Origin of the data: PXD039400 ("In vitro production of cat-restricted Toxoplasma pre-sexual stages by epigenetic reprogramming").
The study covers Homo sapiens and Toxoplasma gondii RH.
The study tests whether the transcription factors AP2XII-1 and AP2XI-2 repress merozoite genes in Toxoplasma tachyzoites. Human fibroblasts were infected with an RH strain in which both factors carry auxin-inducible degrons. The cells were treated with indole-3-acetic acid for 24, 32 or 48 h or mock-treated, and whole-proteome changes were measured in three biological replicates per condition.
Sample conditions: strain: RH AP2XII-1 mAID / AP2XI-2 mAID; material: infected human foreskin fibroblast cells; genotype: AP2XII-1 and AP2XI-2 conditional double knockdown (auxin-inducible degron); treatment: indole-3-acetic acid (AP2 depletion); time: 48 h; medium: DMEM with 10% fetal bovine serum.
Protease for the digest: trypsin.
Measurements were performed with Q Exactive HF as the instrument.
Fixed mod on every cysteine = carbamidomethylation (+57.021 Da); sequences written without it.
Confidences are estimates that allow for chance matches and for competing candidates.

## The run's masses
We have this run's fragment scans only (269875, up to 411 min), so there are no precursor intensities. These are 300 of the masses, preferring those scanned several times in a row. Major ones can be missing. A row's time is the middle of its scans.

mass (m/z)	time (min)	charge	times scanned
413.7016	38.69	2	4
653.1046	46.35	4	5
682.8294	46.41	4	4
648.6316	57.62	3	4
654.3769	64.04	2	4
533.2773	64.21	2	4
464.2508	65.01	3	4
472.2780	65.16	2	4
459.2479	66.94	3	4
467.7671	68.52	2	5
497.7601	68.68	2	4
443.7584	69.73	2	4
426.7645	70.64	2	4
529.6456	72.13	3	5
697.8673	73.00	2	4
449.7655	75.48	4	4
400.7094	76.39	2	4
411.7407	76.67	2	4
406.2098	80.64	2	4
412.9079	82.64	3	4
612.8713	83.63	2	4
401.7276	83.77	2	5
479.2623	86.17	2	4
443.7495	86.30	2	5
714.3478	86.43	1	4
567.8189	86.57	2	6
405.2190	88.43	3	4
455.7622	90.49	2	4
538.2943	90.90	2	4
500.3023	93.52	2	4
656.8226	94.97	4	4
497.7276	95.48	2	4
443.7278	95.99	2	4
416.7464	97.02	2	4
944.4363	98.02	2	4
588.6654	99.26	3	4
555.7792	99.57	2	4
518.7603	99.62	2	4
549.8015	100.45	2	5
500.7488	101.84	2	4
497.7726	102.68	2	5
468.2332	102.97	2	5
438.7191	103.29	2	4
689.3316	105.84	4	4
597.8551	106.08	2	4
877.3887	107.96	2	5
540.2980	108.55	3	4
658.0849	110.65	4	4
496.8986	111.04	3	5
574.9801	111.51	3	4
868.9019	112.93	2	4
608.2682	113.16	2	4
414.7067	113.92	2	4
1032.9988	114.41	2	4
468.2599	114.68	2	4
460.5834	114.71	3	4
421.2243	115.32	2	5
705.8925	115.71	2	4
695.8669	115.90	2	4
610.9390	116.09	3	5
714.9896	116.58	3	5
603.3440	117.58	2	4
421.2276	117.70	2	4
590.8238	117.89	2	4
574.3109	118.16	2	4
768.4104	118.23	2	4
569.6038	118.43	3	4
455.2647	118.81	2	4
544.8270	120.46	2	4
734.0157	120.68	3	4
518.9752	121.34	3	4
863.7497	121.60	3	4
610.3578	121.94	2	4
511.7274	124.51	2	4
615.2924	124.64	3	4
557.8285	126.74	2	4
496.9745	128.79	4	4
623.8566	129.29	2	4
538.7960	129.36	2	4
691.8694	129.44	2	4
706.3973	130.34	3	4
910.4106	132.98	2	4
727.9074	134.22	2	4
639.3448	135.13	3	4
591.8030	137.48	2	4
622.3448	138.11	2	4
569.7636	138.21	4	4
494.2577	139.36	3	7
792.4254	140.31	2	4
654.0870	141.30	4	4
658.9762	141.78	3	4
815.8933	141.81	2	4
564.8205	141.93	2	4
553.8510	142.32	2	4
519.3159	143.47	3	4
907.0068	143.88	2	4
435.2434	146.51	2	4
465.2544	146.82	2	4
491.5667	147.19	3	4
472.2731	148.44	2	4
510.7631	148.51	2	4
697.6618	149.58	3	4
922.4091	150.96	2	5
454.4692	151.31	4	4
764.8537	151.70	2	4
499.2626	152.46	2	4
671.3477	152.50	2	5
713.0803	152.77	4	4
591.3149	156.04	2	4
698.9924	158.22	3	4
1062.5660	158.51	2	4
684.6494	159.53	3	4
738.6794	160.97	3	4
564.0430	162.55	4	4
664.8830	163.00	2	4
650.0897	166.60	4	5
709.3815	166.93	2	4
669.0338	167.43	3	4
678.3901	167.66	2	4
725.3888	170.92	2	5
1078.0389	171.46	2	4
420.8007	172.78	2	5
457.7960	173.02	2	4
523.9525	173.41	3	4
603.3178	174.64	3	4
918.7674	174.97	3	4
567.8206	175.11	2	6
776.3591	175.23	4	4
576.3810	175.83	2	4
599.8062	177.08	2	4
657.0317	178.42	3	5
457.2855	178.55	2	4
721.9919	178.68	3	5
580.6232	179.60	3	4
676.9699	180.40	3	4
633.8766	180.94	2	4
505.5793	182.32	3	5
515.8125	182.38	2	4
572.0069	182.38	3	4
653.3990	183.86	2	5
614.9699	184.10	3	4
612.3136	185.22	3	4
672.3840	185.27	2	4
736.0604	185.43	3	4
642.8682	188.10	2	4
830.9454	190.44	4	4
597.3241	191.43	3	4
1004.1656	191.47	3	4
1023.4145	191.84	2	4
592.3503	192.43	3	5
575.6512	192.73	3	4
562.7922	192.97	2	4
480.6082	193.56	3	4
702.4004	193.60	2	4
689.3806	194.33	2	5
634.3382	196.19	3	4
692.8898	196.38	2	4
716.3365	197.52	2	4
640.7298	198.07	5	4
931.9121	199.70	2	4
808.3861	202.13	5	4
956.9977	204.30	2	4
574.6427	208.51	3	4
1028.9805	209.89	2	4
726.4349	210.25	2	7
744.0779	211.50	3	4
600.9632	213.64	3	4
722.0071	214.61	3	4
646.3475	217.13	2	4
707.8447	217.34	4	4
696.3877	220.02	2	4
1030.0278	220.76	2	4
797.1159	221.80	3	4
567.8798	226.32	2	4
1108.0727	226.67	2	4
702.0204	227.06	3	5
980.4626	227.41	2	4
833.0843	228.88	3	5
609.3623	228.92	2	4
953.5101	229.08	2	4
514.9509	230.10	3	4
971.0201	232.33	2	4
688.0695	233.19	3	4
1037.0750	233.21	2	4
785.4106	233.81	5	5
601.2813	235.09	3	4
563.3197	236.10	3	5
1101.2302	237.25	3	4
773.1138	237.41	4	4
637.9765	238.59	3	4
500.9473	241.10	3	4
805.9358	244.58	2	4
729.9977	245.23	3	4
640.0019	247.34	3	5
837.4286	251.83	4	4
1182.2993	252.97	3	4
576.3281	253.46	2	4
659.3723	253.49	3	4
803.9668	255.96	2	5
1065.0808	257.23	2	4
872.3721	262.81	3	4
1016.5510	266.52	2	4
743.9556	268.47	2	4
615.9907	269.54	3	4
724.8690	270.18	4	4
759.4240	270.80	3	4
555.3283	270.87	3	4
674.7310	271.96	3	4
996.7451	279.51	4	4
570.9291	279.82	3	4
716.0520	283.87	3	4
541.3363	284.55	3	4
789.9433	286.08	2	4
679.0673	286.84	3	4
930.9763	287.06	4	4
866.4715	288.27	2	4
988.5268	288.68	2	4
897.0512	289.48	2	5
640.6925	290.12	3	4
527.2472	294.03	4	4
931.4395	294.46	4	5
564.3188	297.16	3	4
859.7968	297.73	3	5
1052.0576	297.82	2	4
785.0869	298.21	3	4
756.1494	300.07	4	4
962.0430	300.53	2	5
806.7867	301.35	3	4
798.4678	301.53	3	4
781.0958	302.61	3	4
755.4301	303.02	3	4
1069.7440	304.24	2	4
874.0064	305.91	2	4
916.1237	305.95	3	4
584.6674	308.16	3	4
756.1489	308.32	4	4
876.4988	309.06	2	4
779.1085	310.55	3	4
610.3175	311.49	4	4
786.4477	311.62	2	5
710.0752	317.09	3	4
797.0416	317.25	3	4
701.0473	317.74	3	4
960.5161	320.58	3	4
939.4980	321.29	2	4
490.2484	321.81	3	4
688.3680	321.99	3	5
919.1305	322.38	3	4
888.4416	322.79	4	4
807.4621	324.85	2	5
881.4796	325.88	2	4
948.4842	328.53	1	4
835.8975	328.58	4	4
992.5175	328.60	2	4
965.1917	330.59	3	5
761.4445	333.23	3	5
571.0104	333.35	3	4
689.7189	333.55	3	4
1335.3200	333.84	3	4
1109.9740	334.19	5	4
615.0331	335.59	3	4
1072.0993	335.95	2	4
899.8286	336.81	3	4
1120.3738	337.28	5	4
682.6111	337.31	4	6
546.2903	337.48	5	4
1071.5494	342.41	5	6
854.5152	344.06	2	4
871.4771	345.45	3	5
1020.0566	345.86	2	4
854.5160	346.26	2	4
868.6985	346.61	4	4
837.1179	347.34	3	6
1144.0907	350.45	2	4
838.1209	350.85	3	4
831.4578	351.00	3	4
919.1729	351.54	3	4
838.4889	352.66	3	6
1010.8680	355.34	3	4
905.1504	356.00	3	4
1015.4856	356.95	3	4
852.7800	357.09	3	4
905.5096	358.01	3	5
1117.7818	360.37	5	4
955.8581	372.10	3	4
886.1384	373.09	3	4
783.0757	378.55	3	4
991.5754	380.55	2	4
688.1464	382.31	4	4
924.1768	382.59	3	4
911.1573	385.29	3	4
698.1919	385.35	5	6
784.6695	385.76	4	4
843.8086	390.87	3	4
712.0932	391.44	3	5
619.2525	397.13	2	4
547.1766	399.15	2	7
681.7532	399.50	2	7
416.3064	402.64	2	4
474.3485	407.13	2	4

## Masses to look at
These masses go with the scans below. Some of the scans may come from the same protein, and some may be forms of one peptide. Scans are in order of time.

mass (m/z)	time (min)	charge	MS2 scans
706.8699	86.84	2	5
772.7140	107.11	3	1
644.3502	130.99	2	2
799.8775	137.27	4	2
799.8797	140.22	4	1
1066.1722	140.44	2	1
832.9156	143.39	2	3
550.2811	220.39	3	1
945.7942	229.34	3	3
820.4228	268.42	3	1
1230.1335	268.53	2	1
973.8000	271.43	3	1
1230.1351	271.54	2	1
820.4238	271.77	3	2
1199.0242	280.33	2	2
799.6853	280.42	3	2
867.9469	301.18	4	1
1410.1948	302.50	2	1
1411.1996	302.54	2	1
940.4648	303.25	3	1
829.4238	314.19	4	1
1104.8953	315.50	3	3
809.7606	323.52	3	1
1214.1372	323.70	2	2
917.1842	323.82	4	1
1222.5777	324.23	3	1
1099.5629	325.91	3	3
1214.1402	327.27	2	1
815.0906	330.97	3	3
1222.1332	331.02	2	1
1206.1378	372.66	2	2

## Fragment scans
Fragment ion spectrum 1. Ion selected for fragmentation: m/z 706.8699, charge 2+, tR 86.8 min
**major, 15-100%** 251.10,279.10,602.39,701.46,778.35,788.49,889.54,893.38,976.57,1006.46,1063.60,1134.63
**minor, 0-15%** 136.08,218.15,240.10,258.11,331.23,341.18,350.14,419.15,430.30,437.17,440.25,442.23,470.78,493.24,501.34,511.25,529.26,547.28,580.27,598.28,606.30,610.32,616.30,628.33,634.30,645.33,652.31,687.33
Peak annotations: 218.15 (y2 +AK) | 331.23 (y3 +L) | 430.30 (y4 +V) | 501.34 (y5 +A) | 602.39 (y6 +T) | 701.46 (y7 +V) | 788.49 (y8 +S) | 889.54 (y9 +T) | 976.57 (y10 +S) | 1063.60 (y11 +S) | 1134.63 (y12 +A) | 279.10 (b2 +DY) | 350.14 (b3 +A) | 437.17 (b4 +S) | 419.15 (b4-H2O) | 251.10 (a2) | 136.08 (Imm-Y)
What it could be: {"DYASSTSVTAVLAK": "very high"}

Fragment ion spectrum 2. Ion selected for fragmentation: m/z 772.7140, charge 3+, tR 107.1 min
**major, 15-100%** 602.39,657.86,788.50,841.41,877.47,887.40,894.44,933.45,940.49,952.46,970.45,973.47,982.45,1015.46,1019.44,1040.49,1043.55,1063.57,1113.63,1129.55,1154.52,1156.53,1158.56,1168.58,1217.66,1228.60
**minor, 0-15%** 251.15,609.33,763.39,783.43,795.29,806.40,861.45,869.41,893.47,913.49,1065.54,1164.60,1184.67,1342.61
Peak annotations: 602.39 (y6) | 788.50 (y8 +SV) | 1019.44 (b8) | 1158.56 (p^2)
What it could be: {"MCEQLNKDYASSTSVTAVLAK": "low"}

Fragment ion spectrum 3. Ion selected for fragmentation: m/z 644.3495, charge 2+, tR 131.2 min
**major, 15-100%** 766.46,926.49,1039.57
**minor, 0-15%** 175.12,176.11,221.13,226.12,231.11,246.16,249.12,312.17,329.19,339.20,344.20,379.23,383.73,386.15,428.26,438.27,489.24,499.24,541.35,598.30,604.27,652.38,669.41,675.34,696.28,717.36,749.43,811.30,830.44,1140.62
Peak annotations: 175.12 (y1 +R) | 329.19 (y3 +PG) | 428.26 (y4 +V) | 541.35 (y5 +L) | 669.41 (y6 +Q) | 766.46 (y7 +P) | 383.73 (y7^2) | 926.49 (y8 +C) | 1039.57 (y9 +L) | 1140.62 (y10 +T) | 249.12 (b2 +FT) | 312.17 (y3-NH3) | 652.38 (y6-NH3) | 749.43 (y7-NH3) | 231.11 (b2-H2O) | 344.20 (b3-H2O) | 221.13 (a2) | 226.12 (int(PQ)) | 339.20 (int(PQL)) | 386.15 (int(CPQ)) | 438.27 (int(PQLV)) | 499.24 (int(LCPQ))
What it could be: {"FTLCPQLVPGR": "very high"}

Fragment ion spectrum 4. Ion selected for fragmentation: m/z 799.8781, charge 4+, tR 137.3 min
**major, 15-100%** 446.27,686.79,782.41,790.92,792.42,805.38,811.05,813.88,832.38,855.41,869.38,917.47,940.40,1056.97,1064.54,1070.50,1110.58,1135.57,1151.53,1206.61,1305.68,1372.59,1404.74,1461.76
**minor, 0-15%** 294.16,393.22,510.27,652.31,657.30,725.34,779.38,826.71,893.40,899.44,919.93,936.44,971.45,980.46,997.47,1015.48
Peak annotations: 510.27 (y4) | 657.30 (y5 +M(+15.99)) | 869.38 (y7 +PD) | 997.47 (y8 +K) | 725.34 (y12^2) | 855.41 (y14^2 +FL) | 919.93 (y15^2 +E) | 1056.97 (y17^2 +NC) | 832.38 (y21^3) | 971.45 (b10) | 805.38 (y7-CH4SO) | 980.46 (y8-NH3)
What it could be: {"IAMGVETPN(+0.98)GLNCEFLTVDHKPDM(+15.99)PHEK": "moderate", "IAMGVETPNGLNCEFLTVDHKPDM(+15.99)PHEK selected as M+1": "very low"}
A deamidated peptide is hard to tell from a heavier isotope of the unmodified one.

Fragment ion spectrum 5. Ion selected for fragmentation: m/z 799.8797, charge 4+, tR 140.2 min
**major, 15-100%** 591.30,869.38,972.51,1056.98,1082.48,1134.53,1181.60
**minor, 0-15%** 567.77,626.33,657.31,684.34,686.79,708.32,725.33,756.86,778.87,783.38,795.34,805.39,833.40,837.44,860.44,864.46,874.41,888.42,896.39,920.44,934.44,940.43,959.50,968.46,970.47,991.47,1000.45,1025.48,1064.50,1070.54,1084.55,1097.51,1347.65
Peak annotations: 657.31 (y5) | 869.38 (y7 +PD) | 1134.53 (y9 +HK) | 567.77 (y9^2) | 725.33 (y12^2 +TVD) | 1056.98 (y17^2) | 970.47 (b10) | 1070.54 (y9-CH4SO) | 684.34 (b7-H2O)
What it could be: {"IAMGVETPNGLNCEFLTVDHKPDM(+15.99)PHEK selected as M+1": "low", "IAMGVETPN(+0.98)GLNCEFLTVDHKPDM(+15.99)PHEK": "very low"}
A deamidated peptide is hard to tell from a heavier isotope of the unmodified one.

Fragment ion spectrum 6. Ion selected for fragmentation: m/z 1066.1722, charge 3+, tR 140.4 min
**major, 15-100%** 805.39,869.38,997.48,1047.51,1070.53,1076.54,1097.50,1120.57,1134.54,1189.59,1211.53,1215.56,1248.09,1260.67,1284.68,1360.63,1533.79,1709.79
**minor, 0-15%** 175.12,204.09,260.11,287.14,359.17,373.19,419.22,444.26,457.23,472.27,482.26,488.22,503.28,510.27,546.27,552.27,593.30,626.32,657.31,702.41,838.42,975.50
Peak annotations: 510.27 (y4) | 657.31 (y5 +M(+15.99)) | 869.38 (y7 +PD) | 997.48 (y8 +K) | 1134.54 (y9 +H) | 1248.09 (y21^2) | 373.19 (b4) | 472.27 (b5 +V) | 593.30 (y5-CH4SO) | 805.39 (y7-CH4SO) | 444.26 (a5)
What it could be: {"IAMGVETPN(+0.98)GLNCEFLTVDHKPDM(+15.99)PHEK": "low", "IAMGVETPNGLNCEFLTVDHKPDM(+15.99)PHEK selected as M+1": "very low", "IAMGVETPNGLN(+0.98)CEFLTVDHKPDM(+15.99)PHEK": "very low"}
A deamidated peptide is hard to tell from a heavier isotope of the unmodified one.

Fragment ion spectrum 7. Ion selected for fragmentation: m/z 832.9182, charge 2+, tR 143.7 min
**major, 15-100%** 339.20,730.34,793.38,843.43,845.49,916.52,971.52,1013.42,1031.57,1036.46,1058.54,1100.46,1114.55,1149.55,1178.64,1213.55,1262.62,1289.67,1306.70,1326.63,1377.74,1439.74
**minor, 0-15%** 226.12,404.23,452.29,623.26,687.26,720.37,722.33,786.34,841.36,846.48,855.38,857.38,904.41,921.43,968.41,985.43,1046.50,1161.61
Peak annotations: 687.26 (y5) | 786.34 (y6 +V) | 857.38 (y7 +A) | 985.43 (y8 +Q) | 1100.46 (y9 +D) | 1213.55 (y10 +L) | 1326.63 (y11 +L) | 339.20 (b3 +LPQ) | 452.29 (b4 +L) | 793.38 (y7-CH4SO) | 968.41 (y8-NH3) | 1036.46 (y9-CH4SO) | 1149.55 (y10-CH4SO)
What it could be: {"LPQLLDQAVDDM(+15.99)YK": "very high"}
Apparently also in the isolation window: KADVDISTLDPEELKIEEPAER (3+), giving 730.34 (y6) | 843.43 (y7) | 971.52 (y8) | 1058.54 (b10) | 1439.74 (y12)

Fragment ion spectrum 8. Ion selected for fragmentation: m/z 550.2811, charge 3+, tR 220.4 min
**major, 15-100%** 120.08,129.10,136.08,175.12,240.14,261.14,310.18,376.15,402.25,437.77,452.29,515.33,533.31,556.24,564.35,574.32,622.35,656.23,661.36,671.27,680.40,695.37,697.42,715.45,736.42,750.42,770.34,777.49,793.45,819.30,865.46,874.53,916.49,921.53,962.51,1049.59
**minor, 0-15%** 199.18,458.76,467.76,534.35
Against scan 7, the neutral mass is about 16.00 Da lighter. Shared peaks include that scan's b4. Moved by the same mass: scan 7's y5 to 671.27, y6 to 770.34.
Peak annotations: 310.18 (y2 +YK) | 556.24 (y4 +DM) | 671.27 (y5 +D) | 770.34 (y6 +V) | 452.29 (b4) | 680.40 (b6 +LD) | 129.10 (y1-H2O) | 136.08 (Imm-Y)
What it could be: {"LPQLLDQAVDDMYK": "high"}

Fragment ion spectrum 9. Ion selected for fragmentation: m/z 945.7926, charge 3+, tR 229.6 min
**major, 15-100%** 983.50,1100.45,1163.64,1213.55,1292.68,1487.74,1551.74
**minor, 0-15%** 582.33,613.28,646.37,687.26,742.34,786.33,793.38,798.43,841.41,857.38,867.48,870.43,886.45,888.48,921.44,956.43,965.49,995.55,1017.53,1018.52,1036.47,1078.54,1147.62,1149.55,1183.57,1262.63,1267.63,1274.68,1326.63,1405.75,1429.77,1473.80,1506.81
Against scan 7, the neutral mass is about 1170.53 Da heavier. Shared peaks include scan 7's y5, y6, y7, y9, y10 and y11.
Peak annotations: 687.26 (y5) | 786.33 (y6 +V) | 857.38 (y7 +A) | 1100.45 (y9 +DQ) | 1213.55 (y10 +L) | 1326.63 (y11 +L) | 1551.74 (y13 +PQ) | 1183.57 (y20^2) | 1267.63 (y22^2 +PA) | 921.44 (y8-CH4SO) | 1262.63 (y11-CH4SO) | 1487.74 (y13-CH4SO) | 613.28 (int(PATEVD))
What it could be: {"SDVPATEVDEKLPQLLDQAVDDM(+15.99)YK": "high"}

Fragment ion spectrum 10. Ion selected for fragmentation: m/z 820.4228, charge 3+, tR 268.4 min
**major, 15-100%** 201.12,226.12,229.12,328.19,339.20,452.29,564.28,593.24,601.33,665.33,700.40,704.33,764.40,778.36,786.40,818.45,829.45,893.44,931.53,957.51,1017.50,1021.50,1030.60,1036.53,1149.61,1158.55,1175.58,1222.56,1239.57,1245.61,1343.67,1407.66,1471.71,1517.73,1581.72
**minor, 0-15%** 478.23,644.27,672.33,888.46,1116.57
Peak annotations: 564.28 (y4) | 665.33 (y5 +T) | 764.40 (y6 +V) | 893.44 (y7 +E) | 1021.50 (y8 +Q) | 1239.57 (y9 +W(+31.99)) | 1407.66 (y11 +PA) | 704.33 (y11^2) | 1581.72 (y13 +SS) | 229.12 (b2 +DL) | 328.19 (b3 +V) | 601.33 (y5-CH4SO) | 700.40 (y6-CH4SO) | 829.45 (y7-CH4SO) | 957.51 (y8-CH4SO) | 1175.58 (y9-CH4SO) | 1343.67 (y11-CH4SO) | 672.33 (y11-CH4SO^2) | 1517.73 (y13-CH4SO) | 201.12 (a2) | 339.20 (int(PQL)) | 452.29 (int(PQLI)) | 644.27 (int(PAW(+31.99)QE))
What it could be: {"DLVVPQLISSPAW(+31.99)QEVTEM(+15.99)LR": "high"}

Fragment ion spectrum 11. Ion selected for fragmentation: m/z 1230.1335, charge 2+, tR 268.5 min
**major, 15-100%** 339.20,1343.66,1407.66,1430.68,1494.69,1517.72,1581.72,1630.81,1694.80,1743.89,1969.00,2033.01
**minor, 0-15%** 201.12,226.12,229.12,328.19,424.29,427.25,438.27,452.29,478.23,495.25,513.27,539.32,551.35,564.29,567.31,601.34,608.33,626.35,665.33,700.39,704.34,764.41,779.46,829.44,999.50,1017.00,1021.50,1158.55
The same neutral mass as scan 10, in a different charge state and at about the same time. Shared peaks include that scan's b2, b3, y4, y5, y8, y11, y11^2 and y13.
Peak annotations: 564.29 (y4) | 665.33 (y5 +T) | 1021.50 (y8 +QEV) | 1407.66 (y11 +PAW(+31.99)) | 704.34 (y11^2) | 1494.69 (y12 +S) | 1581.72 (y13 +S) | 1694.80 (y14 +I) | 2033.01 (y17 +PQL) | 1017.00 (y17^2) | 229.12 (b2 +DL) | 328.19 (b3 +V) | 427.25 (b4 +V) | 601.34 (y5-CH4SO) | 829.44 (y7-CH4SO) | 1343.66 (y11-CH4SO) | 1517.72 (y13-CH4SO) | 1630.81 (y14-CH4SO) | 1743.89 (y15-CH4SO) | 1969.00 (y17-CH4SO) | 201.12 (a2) | 226.12 (int(PQ)) | 339.20 (int(PQL)) | 438.27 (int(VPQL)) | 452.29 (int(PQLI)) | 539.32 (int(PQLIS)) | 626.35 (int(PQLISS))
What it could be: {"DLVVPQLISSPAW(+31.99)QEVTEM(+15.99)LR": "high"}

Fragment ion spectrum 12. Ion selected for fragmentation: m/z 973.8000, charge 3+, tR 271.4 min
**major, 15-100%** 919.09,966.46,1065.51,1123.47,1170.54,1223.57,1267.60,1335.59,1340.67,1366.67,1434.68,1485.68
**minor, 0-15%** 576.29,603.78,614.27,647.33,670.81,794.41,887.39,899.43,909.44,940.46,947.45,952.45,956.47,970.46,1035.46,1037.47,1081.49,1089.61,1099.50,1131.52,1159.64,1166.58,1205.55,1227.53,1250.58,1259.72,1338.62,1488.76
Peak annotations: 576.29 (y5) | 647.33 (y6 +A) | 794.41 (y7 +F) | 909.44 (y8 +D) | 966.46 (y9 +G) | 1065.51 (y10 +V) | 1166.58 (y11 +T) | 1223.57 (y12 +G) | 1338.62 (y13 +D) | 1485.68 (y14 +F) | 1131.52 (b10) | 1335.59 (b12 +FG) | 1434.68 (b13 +V) | 603.78 (y12-NH3^2)
What it could be: {"LVPGRDDCAFFGVFDGTVGDFASENVK": "high"}

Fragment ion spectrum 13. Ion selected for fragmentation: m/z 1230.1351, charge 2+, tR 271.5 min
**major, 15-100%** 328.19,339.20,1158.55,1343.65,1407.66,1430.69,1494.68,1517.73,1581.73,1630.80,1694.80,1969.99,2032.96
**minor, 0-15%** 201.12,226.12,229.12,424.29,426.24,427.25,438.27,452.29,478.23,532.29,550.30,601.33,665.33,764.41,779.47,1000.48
Peak annotations: 665.33 (y5) | 764.41 (y6 +V) | 1407.66 (y11) | 1494.68 (y12 +S) | 1581.73 (y13 +S) | 1694.80 (y14 +I) | 2032.96 (y17 +PQL) | 229.12 (b2 +DL) | 328.19 (b3 +V) | 427.25 (b4 +V) | 601.33 (y5-CH4SO) | 1343.65 (y11-CH4SO) | 1430.69 (y12-CH4SO) | 1517.73 (y13-CH4SO) | 201.12 (a2) | 226.12 (int(PQ)) | 339.20 (int(PQL)) | 438.27 (int(VPQL)) | 452.29 (int(PQLI))
What it could be: {"DLVVPQLISSPAW(+31.99)QEVTEM(+15.99)LR": "very low"}

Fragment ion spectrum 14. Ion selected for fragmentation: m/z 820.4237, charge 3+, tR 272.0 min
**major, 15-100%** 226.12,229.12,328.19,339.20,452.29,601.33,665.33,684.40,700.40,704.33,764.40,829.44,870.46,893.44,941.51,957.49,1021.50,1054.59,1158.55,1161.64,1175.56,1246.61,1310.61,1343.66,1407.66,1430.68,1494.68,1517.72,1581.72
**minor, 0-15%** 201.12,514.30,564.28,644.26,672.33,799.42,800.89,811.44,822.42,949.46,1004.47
The same precursor as scan 10, but 4 min later. Shared peaks include that scan's y4, y5, y6, y7, y8, y11, y11^2 and y13.
Peak annotations: 564.28 (y4) | 665.33 (y5 +T) | 764.40 (y6 +V) | 893.44 (y7 +E) | 1021.50 (y8 +Q) | 1310.61 (y10 +AW(+31.99)) | 1407.66 (y11 +P) | 704.33 (y11^2) | 1494.68 (y12 +S) | 1581.72 (y13 +S) | 229.12 (b2 +DL) | 328.19 (b3 +V) | 601.33 (y5-CH4SO) | 700.40 (y6-CH4SO) | 829.44 (y7-CH4SO) | 1004.47 (y8-NH3) | 1175.56 (y9-CH4SO) | 1246.61 (y10-CH4SO) | 1343.66 (y11-CH4SO) | 672.33 (y11-CH4SO^2) | 1517.72 (y13-CH4SO) | 201.12 (a2) | 226.12 (int(PQ)) | 339.20 (int(PQL)) | 452.29 (int(PQLI)) | 644.26 (int(PAW(+31.99)QE))
What it could be: {"DLVVPQLISSPAW(+31.99)QEVTEM(+15.99)LR": "high"}

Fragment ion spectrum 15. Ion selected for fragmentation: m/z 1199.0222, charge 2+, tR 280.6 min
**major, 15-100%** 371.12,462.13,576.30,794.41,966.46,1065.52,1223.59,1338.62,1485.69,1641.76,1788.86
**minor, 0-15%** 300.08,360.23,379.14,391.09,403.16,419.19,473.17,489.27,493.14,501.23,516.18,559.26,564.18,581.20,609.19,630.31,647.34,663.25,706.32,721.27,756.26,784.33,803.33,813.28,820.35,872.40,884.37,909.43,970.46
Compared with scan 12, this peptide measures about 522.35 Da lighter. The peaks in common include scan 12's y6, y7, y8, y9, y10, y12, y13 and y14.
Peak annotations: 360.23 (y3 +NVK) | 489.27 (y4 +E) | 576.30 (y5 +S) | 647.34 (y6 +A) | 794.41 (y7 +F) | 909.43 (y8 +D) | 966.46 (y9 +G) | 1065.52 (y10 +V) | 1223.59 (y12 +GT) | 1338.62 (y13 +D) | 1485.69 (y14 +F) | 1641.76 (y16 +GV) | 1788.86 (y17 +F) | 391.09 (b3 +DDC) | 462.13 (b4 +A) | 609.19 (b5 +F) | 756.26 (b6 +F) | 813.28 (b7 +G) | 630.31 (y6-NH3) | 581.20 (a5) | 379.14 (int(CAF)) | 419.19 (int(GVFD))
What it could be: {"DDCAFFGVFDGTVGDFASENVK": "very high"}

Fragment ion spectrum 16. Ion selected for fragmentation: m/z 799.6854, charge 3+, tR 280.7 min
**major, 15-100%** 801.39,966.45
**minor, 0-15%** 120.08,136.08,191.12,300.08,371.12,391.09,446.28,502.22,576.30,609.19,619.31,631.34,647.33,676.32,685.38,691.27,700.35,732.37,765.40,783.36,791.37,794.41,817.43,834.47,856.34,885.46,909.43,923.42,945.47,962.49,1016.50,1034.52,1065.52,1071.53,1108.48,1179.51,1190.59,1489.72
The same neutral mass as scan 15, in a different charge state and at about the same time. Shared peaks include scan 15's b3, b5, y5, y6, y7, y8, y9 and y10.
Peak annotations: 576.30 (y5) | 647.33 (y6 +A) | 794.41 (y7 +F) | 909.43 (y8 +D) | 966.45 (y9 +G) | 1065.52 (y10 +V) | 391.09 (b3 +DDC) | 609.19 (b5 +AF) | 120.08 (Imm-F)
What it could be: {"DDCAFFGVFDGTVGDFASENVK": "high"}

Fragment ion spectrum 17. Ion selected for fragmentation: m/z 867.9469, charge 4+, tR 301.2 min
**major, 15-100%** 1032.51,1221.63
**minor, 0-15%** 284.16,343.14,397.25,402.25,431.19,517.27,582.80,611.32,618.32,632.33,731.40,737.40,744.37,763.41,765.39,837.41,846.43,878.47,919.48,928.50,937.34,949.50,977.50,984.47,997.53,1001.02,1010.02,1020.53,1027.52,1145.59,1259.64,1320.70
Peak annotations: 402.25 (y4) | 517.27 (y5 +D) | 618.32 (y6 +T) | 765.39 (y7 +F) | 878.47 (y8 +I) | 949.50 (y9 +A) | 1020.53 (y10 +A) | 1221.63 (y23^2) | 1027.52 (b9) | 582.80 (b10^2 +H) | 632.33 (b11^2 +V) | 737.40 (b13^2 +PL) | 928.50 (b17^2) | 1010.02 (b18^2 +Y) | 919.48 (b17-H2O^2) | 1001.02 (b18-H2O^2) | 431.19 (int(PAFD))
What it could be: {"RTM(+15.99)DVPPTIHVPLPPTSYPAFDAAIFTDIGGR": "high"}

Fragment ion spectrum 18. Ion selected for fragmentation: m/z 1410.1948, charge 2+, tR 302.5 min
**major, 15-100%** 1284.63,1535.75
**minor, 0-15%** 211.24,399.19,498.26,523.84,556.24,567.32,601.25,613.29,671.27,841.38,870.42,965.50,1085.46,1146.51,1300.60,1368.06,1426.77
Against scan 9, the neutral mass is about 15.98 Da lighter. Shifted by that mass: scan 9's y5 to 671.27, y7 to 841.38, y13 to 1535.75.
Peak annotations: 556.24 (y4) | 671.27 (y5 +D) | 841.38 (y7 +AV) | 1535.75 (y13) | 399.19 (b4) | 1284.63 (b12) | 498.26 (int(PATEV)) | 567.32 (int(PQLLD))
What it could be: {"SDVPATEVDEKLPQLLDQAVDDMYK": "low"}

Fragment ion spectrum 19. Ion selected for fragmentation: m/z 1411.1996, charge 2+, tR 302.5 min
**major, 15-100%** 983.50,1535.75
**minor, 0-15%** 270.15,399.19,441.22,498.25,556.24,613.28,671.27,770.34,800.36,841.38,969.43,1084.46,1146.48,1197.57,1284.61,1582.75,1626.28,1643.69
Peak annotations: 441.22 (y3 +MYK) | 556.24 (y4 +D) | 671.27 (y5 +D) | 770.34 (y6 +V) | 841.38 (y7 +A) | 969.43 (y8 +Q) | 1084.46 (y9 +D) | 1197.57 (y10 +L) | 1535.75 (y13 +PQL) | 399.19 (b4) | 1284.61 (b12) | 270.15 (int(PAT)) | 613.28 (int(PATEVD))
What it could be: {"SDVPATEVDEKLPQLLDQAVDDMYK selected as M+2": "high"}

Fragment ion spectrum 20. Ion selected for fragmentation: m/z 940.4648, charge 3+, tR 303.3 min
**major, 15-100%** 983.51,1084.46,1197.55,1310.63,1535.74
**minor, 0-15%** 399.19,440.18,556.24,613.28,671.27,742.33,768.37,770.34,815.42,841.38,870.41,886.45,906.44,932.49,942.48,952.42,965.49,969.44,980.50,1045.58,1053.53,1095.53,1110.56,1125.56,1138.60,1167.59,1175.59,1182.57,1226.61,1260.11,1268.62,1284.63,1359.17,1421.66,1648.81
Compared with scan 9, the neutral mass is about 15.98 Da lighter. Moved by the same mass: scan 9's y5 to 671.27, y6 to 770.34, y7 to 841.38, y9 to 1084.46, y10 to 1197.55.
Peak annotations: 556.24 (y4) | 671.27 (y5 +D) | 770.34 (y6 +V) | 841.38 (y7 +A) | 969.44 (y8 +Q) | 1084.46 (y9 +D) | 1197.55 (y10 +L) | 1310.63 (y11 +L) | 1535.74 (y13 +PQ) | 768.37 (y13^2) | 1648.81 (y14 +L) | 1175.59 (y20^2) | 399.19 (b4) | 1284.63 (b12) | 952.42 (y8-NH3) | 1421.66 (y12-NH3) | 613.28 (int(PATEVD))
What it could be: {"SDVPATEVDEKLPQLLDQAVDDMYK": "very high"}

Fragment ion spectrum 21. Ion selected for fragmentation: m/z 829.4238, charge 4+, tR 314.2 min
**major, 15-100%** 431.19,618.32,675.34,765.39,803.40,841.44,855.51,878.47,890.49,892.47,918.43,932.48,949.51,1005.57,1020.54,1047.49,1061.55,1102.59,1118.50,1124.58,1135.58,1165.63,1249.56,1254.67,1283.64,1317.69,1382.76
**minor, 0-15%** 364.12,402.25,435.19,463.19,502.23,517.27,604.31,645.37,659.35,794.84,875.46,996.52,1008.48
Peak annotations: 402.25 (y4) | 517.27 (y5 +D) | 618.32 (y6 +T) | 765.39 (y7 +F) | 878.47 (y8 +I) | 949.51 (y9 +A) | 1020.54 (y10 +A) | 1135.58 (y11 +D) | 364.12 (b3 +TM(+15.99)D) | 463.19 (b4 +V) | 1008.48 (b9) | 1317.69 (b12 +VPL) | 659.35 (b12^2) | 932.48 (y9-NH3) | 841.44 (b16-H2O^2) | 435.19 (a4) | 431.19 (int(PAFD)) | 502.23 (int(PAFDA)) | 645.37 (int(PPTIHV))
What it could be: {"TM(+15.99)DVPPTIHVPLPPTSYPAFDAAIFTDIGGR selected as M+2": "high"}

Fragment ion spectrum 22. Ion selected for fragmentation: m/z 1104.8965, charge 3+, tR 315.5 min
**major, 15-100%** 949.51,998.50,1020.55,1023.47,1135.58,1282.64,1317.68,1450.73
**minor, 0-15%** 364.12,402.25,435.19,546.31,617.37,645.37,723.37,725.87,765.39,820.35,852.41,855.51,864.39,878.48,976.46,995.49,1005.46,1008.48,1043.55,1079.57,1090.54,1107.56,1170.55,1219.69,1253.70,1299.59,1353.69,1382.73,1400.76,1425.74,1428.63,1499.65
Against scan 17, this peptide measures about 156.09 Da lighter. The peaks in common include scan 17's y4, y7, y8, y9 and y10.
Peak annotations: 402.25 (y4) | 765.39 (y7 +FTD) | 878.48 (y8 +I) | 949.51 (y9 +A) | 1020.55 (y10 +A) | 1135.58 (y11 +D) | 1282.64 (y12 +F) | 1353.69 (y13 +A) | 1450.73 (y14 +P) | 725.87 (y14^2) | 998.50 (y19^2) | 1425.74 (y27^2) | 364.12 (b3 +TM(+15.99)D) | 1008.48 (b9) | 1107.56 (b10 +V) | 1317.68 (b12 +PL) | 645.37 (int(PPTIHV))
What it could be: {"TM(+15.99)DVPPTIHVPLPPTSYPAFDAAIFTDIGGR": "high"}

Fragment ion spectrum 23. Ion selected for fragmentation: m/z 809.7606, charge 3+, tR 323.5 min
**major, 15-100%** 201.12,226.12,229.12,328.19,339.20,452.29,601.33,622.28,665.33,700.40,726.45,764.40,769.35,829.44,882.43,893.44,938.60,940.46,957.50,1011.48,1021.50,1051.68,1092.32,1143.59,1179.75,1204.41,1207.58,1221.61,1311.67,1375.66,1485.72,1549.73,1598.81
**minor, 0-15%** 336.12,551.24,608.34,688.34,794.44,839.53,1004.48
Relative to scan 10, this peptide measures about 31.99 Da lighter. Shared peaks include scan 10's b2, b3, y5, y6, y7 and y8. Moved by the same mass, divided by the ion's charge: scan 10's y9 to 1207.58, y11 to 1375.66, y11^2 to 688.34, y13 to 1549.73.
Peak annotations: 665.33 (y5) | 764.40 (y6 +V) | 893.44 (y7 +E) | 1021.50 (y8 +Q) | 1207.58 (y9 +W) | 1375.66 (y11 +PA) | 688.34 (y11^2) | 1549.73 (y13 +SS) | 229.12 (b2 +DL) | 328.19 (b3 +V) | 601.33 (y5-CH4SO) | 700.40 (y6-CH4SO) | 829.44 (y7-CH4SO) | 957.50 (y8-CH4SO) | 1004.48 (y8-NH3) | 1311.67 (y11-CH4SO) | 1598.81 (y14-CH4SO) | 201.12 (a2) | 339.20 (int(PQL)) | 452.29 (int(PQLI))
What it could be: {"DLVVPQLISSPAWQEVTEM(+15.99)LR": "high"}

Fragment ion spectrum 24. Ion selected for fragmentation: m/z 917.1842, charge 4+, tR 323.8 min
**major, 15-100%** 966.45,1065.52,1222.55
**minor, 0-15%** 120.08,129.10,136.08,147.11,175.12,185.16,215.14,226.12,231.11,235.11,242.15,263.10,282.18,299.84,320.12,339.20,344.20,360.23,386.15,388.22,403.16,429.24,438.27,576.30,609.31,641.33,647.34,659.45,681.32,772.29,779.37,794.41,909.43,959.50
Compared with scan 12, the neutral mass is about 746.33 Da heavier. Recurring here: scan 12's y5, y6, y7, y8, y9 and y10.
Peak annotations: 147.11 (y1 +K) | 360.23 (y3 +NV) | 576.30 (y5 +SE) | 647.34 (y6 +A) | 794.41 (y7 +F) | 909.43 (y8 +D) | 966.45 (y9 +G) | 1065.52 (y10 +V) | 959.50 (b8) | 129.10 (y1-H2O) | 231.11 (b2-H2O) | 344.20 (b3-H2O) | 215.14 (int(TL)) | 226.12 (int(PQ)) | 235.11 (int(FD-CO)) | 242.15 (int(QL)) | 263.10 (int(FD)) | 320.12 (int(FDG)) | 339.20 (int(PQL)) | 438.27 (int(PQLV)) | 120.08 (Imm-F)
What it could be: {"FTLCPQLVPGRDDCAFFGVFDGTVGDFASENVK": "high"}

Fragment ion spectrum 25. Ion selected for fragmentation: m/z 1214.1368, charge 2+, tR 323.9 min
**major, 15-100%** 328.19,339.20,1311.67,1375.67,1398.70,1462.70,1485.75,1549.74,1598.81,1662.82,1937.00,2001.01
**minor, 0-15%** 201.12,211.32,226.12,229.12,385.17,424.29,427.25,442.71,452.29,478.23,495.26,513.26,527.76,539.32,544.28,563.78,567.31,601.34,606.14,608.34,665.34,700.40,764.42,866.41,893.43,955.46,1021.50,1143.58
The same neutral mass as scan 23, in a different charge state and at about the same time. Shared peaks include scan 23's b2, b3, y5, y7, y8, y11 and y13.
Peak annotations: 665.34 (y5) | 893.43 (y7 +EV) | 1021.50 (y8 +Q) | 1375.67 (y11 +PAW) | 1462.70 (y12 +S) | 1549.74 (y13 +S) | 1662.82 (y14 +I) | 2001.01 (y17 +PQL) | 229.12 (b2 +DL) | 328.19 (b3 +V) | 427.25 (b4 +V) | 700.40 (y6-CH4SO) | 1143.58 (y9-CH4SO) | 1311.67 (y11-CH4SO) | 1398.70 (y12-CH4SO) | 201.12 (a2) | 226.12 (int(PQ)) | 339.20 (int(PQL)) | 452.29 (int(PQLI)) | 539.32 (int(PQLIS))
What it could be: {"DLVVPQLISSPAWQEVTEM(+15.99)LR": "very high"}

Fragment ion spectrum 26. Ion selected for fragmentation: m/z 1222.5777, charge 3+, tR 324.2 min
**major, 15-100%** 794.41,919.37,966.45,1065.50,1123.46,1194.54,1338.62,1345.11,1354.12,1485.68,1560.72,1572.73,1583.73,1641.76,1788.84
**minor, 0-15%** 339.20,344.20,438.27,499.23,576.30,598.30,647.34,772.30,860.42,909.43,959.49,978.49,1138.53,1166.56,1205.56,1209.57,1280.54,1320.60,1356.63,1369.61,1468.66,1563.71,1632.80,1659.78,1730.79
The same neutral mass as scan 24, in a different charge state and at about the same time. Recurring here: scan 24's b8, y5, y6, y7, y8, y9 and y10.
Peak annotations: 576.30 (y5) | 647.34 (y6 +A) | 794.41 (y7 +F) | 909.43 (y8 +D) | 966.45 (y9 +G) | 1065.50 (y10 +V) | 1166.56 (y11 +T) | 1338.62 (y13 +DG) | 1485.68 (y14 +F) | 1641.76 (y16 +GV) | 1788.84 (y17 +F) | 1354.12 (y25^2) | 1572.73 (y29^2) | 860.42 (b7) | 959.49 (b8 +V) | 1659.78 (b14) | 1730.79 (b15 +A) | 1205.56 (y12-H2O) | 1320.60 (y13-H2O) | 1468.66 (y14-NH3) | 1345.11 (y25-H2O^2) | 1563.71 (y29-H2O^2) | 344.20 (b3-H2O) | 339.20 (int(PQL)) | 438.27 (int(PQLV)) | 499.23 (int(LCPQ))
What it could be: {"FTLCPQLVPGRDDCAFFGVFDGTVGDFASENVK": "very high"}

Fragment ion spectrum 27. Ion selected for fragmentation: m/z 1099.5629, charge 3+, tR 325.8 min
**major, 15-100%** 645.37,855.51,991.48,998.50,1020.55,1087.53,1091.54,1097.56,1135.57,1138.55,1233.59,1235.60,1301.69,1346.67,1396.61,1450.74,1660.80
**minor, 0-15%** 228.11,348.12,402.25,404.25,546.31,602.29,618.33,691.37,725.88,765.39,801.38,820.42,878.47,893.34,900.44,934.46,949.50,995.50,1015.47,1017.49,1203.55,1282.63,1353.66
Relative to scan 22, the neutral mass is about 16.00 Da lighter. The peaks in common include that scan's y9, y10, y11, y12, y13, y14, y14^2 and y19^2. Shifted by that mass: that scan's b3 to 348.12, b10 to 1091.54, b12 to 1301.69.
Peak annotations: 402.25 (y4) | 618.33 (y6 +TD) | 765.39 (y7 +F) | 878.47 (y8 +I) | 949.50 (y9 +A) | 1020.55 (y10 +A) | 1135.57 (y11 +D) | 1282.63 (y12 +F) | 1353.66 (y13 +A) | 1450.74 (y14 +P) | 725.88 (y14^2) | 998.50 (y19^2) | 348.12 (b3 +TMD) | 1091.54 (b10) | 1301.69 (b12 +PL) | 645.37 (int(PPTIHV))
What it could be: {"TMDVPPTIHVPLPPTSYPAFDAAIFTDIGGR": "high"}

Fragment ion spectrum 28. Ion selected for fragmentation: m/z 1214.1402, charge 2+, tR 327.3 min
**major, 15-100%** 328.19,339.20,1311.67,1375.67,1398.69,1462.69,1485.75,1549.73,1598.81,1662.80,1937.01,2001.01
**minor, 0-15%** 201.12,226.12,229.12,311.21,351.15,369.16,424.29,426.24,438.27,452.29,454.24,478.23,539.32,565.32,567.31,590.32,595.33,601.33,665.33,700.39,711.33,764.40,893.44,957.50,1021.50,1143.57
Same neutral mass as scan 23, at another charge, but 4 min later. Recurring here: that scan's b2, b3, y5, y6, y7, y8, y11 and y13.
Peak annotations: 665.33 (y5) | 764.40 (y6 +V) | 893.44 (y7 +E) | 1021.50 (y8 +Q) | 1375.67 (y11 +PAW) | 1462.69 (y12 +S) | 1549.73 (y13 +S) | 1662.80 (y14 +I) | 2001.01 (y17 +PQL) | 229.12 (b2 +DL) | 328.19 (b3 +V) | 601.33 (y5-CH4SO) | 700.39 (y6-CH4SO) | 957.50 (y8-CH4SO) | 1311.67 (y11-CH4SO) | 1598.81 (y14-CH4SO) | 1937.01 (y17-CH4SO) | 201.12 (a2) | 226.12 (int(PQ)) | 339.20 (int(PQL)) | 438.27 (int(VPQL)) | 452.29 (int(PQLI))
What it could be: {"DLVVPQLISSPAWQEVTEM(+15.99)LR": "very high"}

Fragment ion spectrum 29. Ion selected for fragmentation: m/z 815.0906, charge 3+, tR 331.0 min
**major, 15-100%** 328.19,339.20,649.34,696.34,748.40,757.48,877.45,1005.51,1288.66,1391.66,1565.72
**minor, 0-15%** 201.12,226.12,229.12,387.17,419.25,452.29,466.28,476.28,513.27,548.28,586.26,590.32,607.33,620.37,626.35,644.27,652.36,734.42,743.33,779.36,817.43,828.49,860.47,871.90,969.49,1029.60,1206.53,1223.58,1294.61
Against scan 10, the neutral mass is about 16.00 Da lighter. The peaks in common include that scan's b2 and b3. Moved by the same mass: that scan's y4 to 548.28, y5 to 649.34, y6 to 748.40, y7 to 877.45, y8 to 1005.51.
Peak annotations: 419.25 (y3 +MLR) | 548.28 (y4 +E) | 649.34 (y5 +T) | 748.40 (y6 +V) | 877.45 (y7 +E) | 1005.51 (y8 +Q) | 1223.58 (y9 +W(+31.99)) | 1294.61 (y10 +A) | 1391.66 (y11 +P) | 696.34 (y11^2) | 1565.72 (y13 +SS) | 229.12 (b2 +DL) | 328.19 (b3 +V) | 652.36 (b6 +VPQ) | 201.12 (a2) | 226.12 (int(PQ)) | 339.20 (int(PQL)) | 387.17 (int(PAW(+31.99))) | 452.29 (int(PQLI)) | 626.35 (int(PQLISS)) | 644.27 (int(PAW(+31.99)QE)) | 743.33 (int(PAW(+31.99)QEV))
What it could be: {"DLVVPQLISSPAW(+31.99)QEVTEMLR": "high"}

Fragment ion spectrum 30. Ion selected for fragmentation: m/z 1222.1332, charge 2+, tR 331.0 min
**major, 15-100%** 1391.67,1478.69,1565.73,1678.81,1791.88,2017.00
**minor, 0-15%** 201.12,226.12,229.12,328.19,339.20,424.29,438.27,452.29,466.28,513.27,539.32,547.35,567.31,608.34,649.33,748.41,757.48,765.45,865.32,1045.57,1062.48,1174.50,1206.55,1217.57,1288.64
Same neutral mass as scan 29, at another charge and at about the same time. Recurring here: scan 29's b2, b3, y5, y6, y11 and y13.
Peak annotations: 649.33 (y5) | 748.41 (y6 +V) | 1391.67 (y11) | 1478.69 (y12 +S) | 1565.73 (y13 +S) | 1678.81 (y14 +I) | 1791.88 (y15 +L) | 2017.00 (y17 +PQ) | 229.12 (b2 +DL) | 328.19 (b3 +V) | 765.45 (b7) | 1206.55 (y9-NH3) | 201.12 (a2) | 226.12 (int(PQ)) | 339.20 (int(PQL)) | 438.27 (int(VPQL)) | 452.29 (int(PQLI))
What it could be: {"DLVVPQLISSPAW(+31.99)QEVTEMLR": "high"}

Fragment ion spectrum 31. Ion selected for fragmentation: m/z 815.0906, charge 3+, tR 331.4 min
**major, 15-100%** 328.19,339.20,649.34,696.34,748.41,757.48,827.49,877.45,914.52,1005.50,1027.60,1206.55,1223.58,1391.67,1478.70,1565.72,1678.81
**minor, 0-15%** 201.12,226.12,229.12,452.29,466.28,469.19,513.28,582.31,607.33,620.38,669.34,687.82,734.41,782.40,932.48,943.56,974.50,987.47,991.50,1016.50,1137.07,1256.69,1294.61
The same precursor as scan 29 and at about the same time. Shared peaks include scan 29's y5, y6, y7, y8, y9, y10, y11 and y11^2.
Peak annotations: 649.34 (y5) | 748.41 (y6 +V) | 877.45 (y7 +E) | 1005.50 (y8 +Q) | 1223.58 (y9 +W(+31.99)) | 1294.61 (y10 +A) | 1391.67 (y11 +P) | 696.34 (y11^2) | 1478.70 (y12 +S) | 1678.81 (y14 +IS) | 229.12 (b2 +DL) | 328.19 (b3 +V) | 1206.55 (y9-NH3) | 687.82 (y11-NH3^2) | 201.12 (a2) | 226.12 (int(PQ)) | 339.20 (int(PQL)) | 452.29 (int(PQLI))
What it could be: {"DLVVPQLISSPAW(+31.99)QEVTEMLR": "high"}

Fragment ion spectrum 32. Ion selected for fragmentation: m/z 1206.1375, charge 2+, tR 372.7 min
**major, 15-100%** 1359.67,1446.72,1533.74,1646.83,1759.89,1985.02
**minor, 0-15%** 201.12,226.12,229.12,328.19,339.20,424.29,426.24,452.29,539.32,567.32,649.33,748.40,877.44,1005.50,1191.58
Against scan 25, this peptide measures about 16.00 Da lighter. The peaks in common include that scan's b2 and b3. Shifted by that mass: that scan's y5 to 649.33, y7 to 877.44, y8 to 1005.50, y11 to 1359.67, y12 to 1446.72.
Peak annotations: 649.33 (y5) | 748.40 (y6 +V) | 877.44 (y7 +E) | 1005.50 (y8 +Q) | 1191.58 (y9 +W) | 1359.67 (y11 +PA) | 1446.72 (y12 +S) | 1533.74 (y13 +S) | 1646.83 (y14 +I) | 1759.89 (y15 +L) | 1985.02 (y17 +PQ) | 229.12 (b2 +DL) | 328.19 (b3 +V) | 201.12 (a2) | 226.12 (int(PQ)) | 339.20 (int(PQL)) | 452.29 (int(PQLI)) | 539.32 (int(PQLIS))
What it could be: {"DLVVPQLISSPAWQEVTEMLR": "very high"}

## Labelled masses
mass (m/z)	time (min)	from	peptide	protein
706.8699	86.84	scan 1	DYASSTSVTAVLAK	Serine-threonine phosophatase 2C (A0A0F7UXX2)
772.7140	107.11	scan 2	MCEQLNKDYASSTSVTAVLAK (uncertain)	Serine-threonine phosophatase 2C (A0A0F7UXX2), if the peptide is right
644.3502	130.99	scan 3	FTLCPQLVPGR	Serine-threonine phosophatase 2C (A0A0F7UXX2)
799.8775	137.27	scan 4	IAMGVETPN(+0.98)GLNCEFLTVDHKPDM(+15.99)PHEK (uncertain)	Serine-threonine phosophatase 2C (A0A0F7UXX2)
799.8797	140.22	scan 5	IAMGVETPNGLNCEFLTVDHKPDM(+15.99)PHEK selected as M+1 (only a guess)	Serine-threonine phosophatase 2C (A0A0F7UXX2), if the peptide is right
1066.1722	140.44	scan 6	IAMGVETPN(+0.98)GLNCEFLTVDHKPDM(+15.99)PHEK (uncertain)	Serine-threonine phosophatase 2C (A0A0F7UXX2)
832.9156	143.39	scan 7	LPQLLDQAVDDM(+15.99)YK	Serine-threonine phosophatase 2C (A0A0F7UXX2)
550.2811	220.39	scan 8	LPQLLDQAVDDMYK	Serine-threonine phosophatase 2C (A0A0F7UXX2)
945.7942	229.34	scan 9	SDVPATEVDEKLPQLLDQAVDDM(+15.99)YK	Serine-threonine phosophatase 2C (A0A0F7UXX2)
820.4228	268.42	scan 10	DLVVPQLISSPAW(+31.99)QEVTEM(+15.99)LR	Serine-threonine phosophatase 2C (A0A0F7UXX2)
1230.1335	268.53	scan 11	DLVVPQLISSPAW(+31.99)QEVTEM(+15.99)LR	Serine-threonine phosophatase 2C (A0A0F7UXX2)
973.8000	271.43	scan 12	LVPGRDDCAFFGVFDGTVGDFASENVK	Serine-threonine phosophatase 2C (A0A0F7UXX2)
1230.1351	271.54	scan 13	DLVVPQLISSPAW(+31.99)QEVTEM(+15.99)LR (only a guess)	Serine-threonine phosophatase 2C (A0A0F7UXX2), if the peptide is right
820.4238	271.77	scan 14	DLVVPQLISSPAW(+31.99)QEVTEM(+15.99)LR	Serine-threonine phosophatase 2C (A0A0F7UXX2)
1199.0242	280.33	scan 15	DDCAFFGVFDGTVGDFASENVK	Serine-threonine phosophatase 2C (A0A0F7UXX2)
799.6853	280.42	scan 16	DDCAFFGVFDGTVGDFASENVK	Serine-threonine phosophatase 2C (A0A0F7UXX2)
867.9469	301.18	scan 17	RTM(+15.99)DVPPTIHVPLPPTSYPAFDAAIFTDIGGR	Serine-threonine phosophatase 2C (A0A0F7UXX2)
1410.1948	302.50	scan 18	SDVPATEVDEKLPQLLDQAVDDMYK (uncertain)	Serine-threonine phosophatase 2C (A0A0F7UXX2), if the peptide is right
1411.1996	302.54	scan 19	SDVPATEVDEKLPQLLDQAVDDMYK selected as M+2	Serine-threonine phosophatase 2C (A0A0F7UXX2)
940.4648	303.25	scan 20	SDVPATEVDEKLPQLLDQAVDDMYK	Serine-threonine phosophatase 2C (A0A0F7UXX2)
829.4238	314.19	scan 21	TM(+15.99)DVPPTIHVPLPPTSYPAFDAAIFTDIGGR selected as M+2	Serine-threonine phosophatase 2C (A0A0F7UXX2)
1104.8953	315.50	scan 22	TM(+15.99)DVPPTIHVPLPPTSYPAFDAAIFTDIGGR	Serine-threonine phosophatase 2C (A0A0F7UXX2)
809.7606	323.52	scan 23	DLVVPQLISSPAWQEVTEM(+15.99)LR	Serine-threonine phosophatase 2C (A0A0F7UXX2)
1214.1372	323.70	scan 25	DLVVPQLISSPAWQEVTEM(+15.99)LR	Serine-threonine phosophatase 2C (A0A0F7UXX2)
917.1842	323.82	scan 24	FTLCPQLVPGRDDCAFFGVFDGTVGDFASENVK	Serine-threonine phosophatase 2C (A0A0F7UXX2)
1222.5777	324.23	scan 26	FTLCPQLVPGRDDCAFFGVFDGTVGDFASENVK	Serine-threonine phosophatase 2C (A0A0F7UXX2)
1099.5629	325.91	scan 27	TMDVPPTIHVPLPPTSYPAFDAAIFTDIGGR	Serine-threonine phosophatase 2C (A0A0F7UXX2)
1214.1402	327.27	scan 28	DLVVPQLISSPAWQEVTEM(+15.99)LR	Serine-threonine phosophatase 2C (A0A0F7UXX2)
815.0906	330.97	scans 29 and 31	DLVVPQLISSPAW(+31.99)QEVTEMLR	Serine-threonine phosophatase 2C (A0A0F7UXX2)
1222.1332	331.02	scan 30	DLVVPQLISSPAW(+31.99)QEVTEMLR	Serine-threonine phosophatase 2C (A0A0F7UXX2)
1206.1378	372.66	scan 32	DLVVPQLISSPAWQEVTEMLR	Serine-threonine phosophatase 2C (A0A0F7UXX2)

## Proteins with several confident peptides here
- Scans 1, 3, 4, 6, 7, 8, 9, 10, 11, 12, 14, 15, 16, 17, 19, 20, 21, 22, 23, 24, 25, 26, 27, 28, 29, 30, 31 and 32: 11 peptides of Serine-threonine phosophatase 2C (BN1205_023920, A0A0F7UXX2, Toxoplasma gondii). These scans cover residues 9-40, 47-125, 141-154 and 167-194 of its 331 residues. Scans 2, 5, 13 and 18 may belong here too.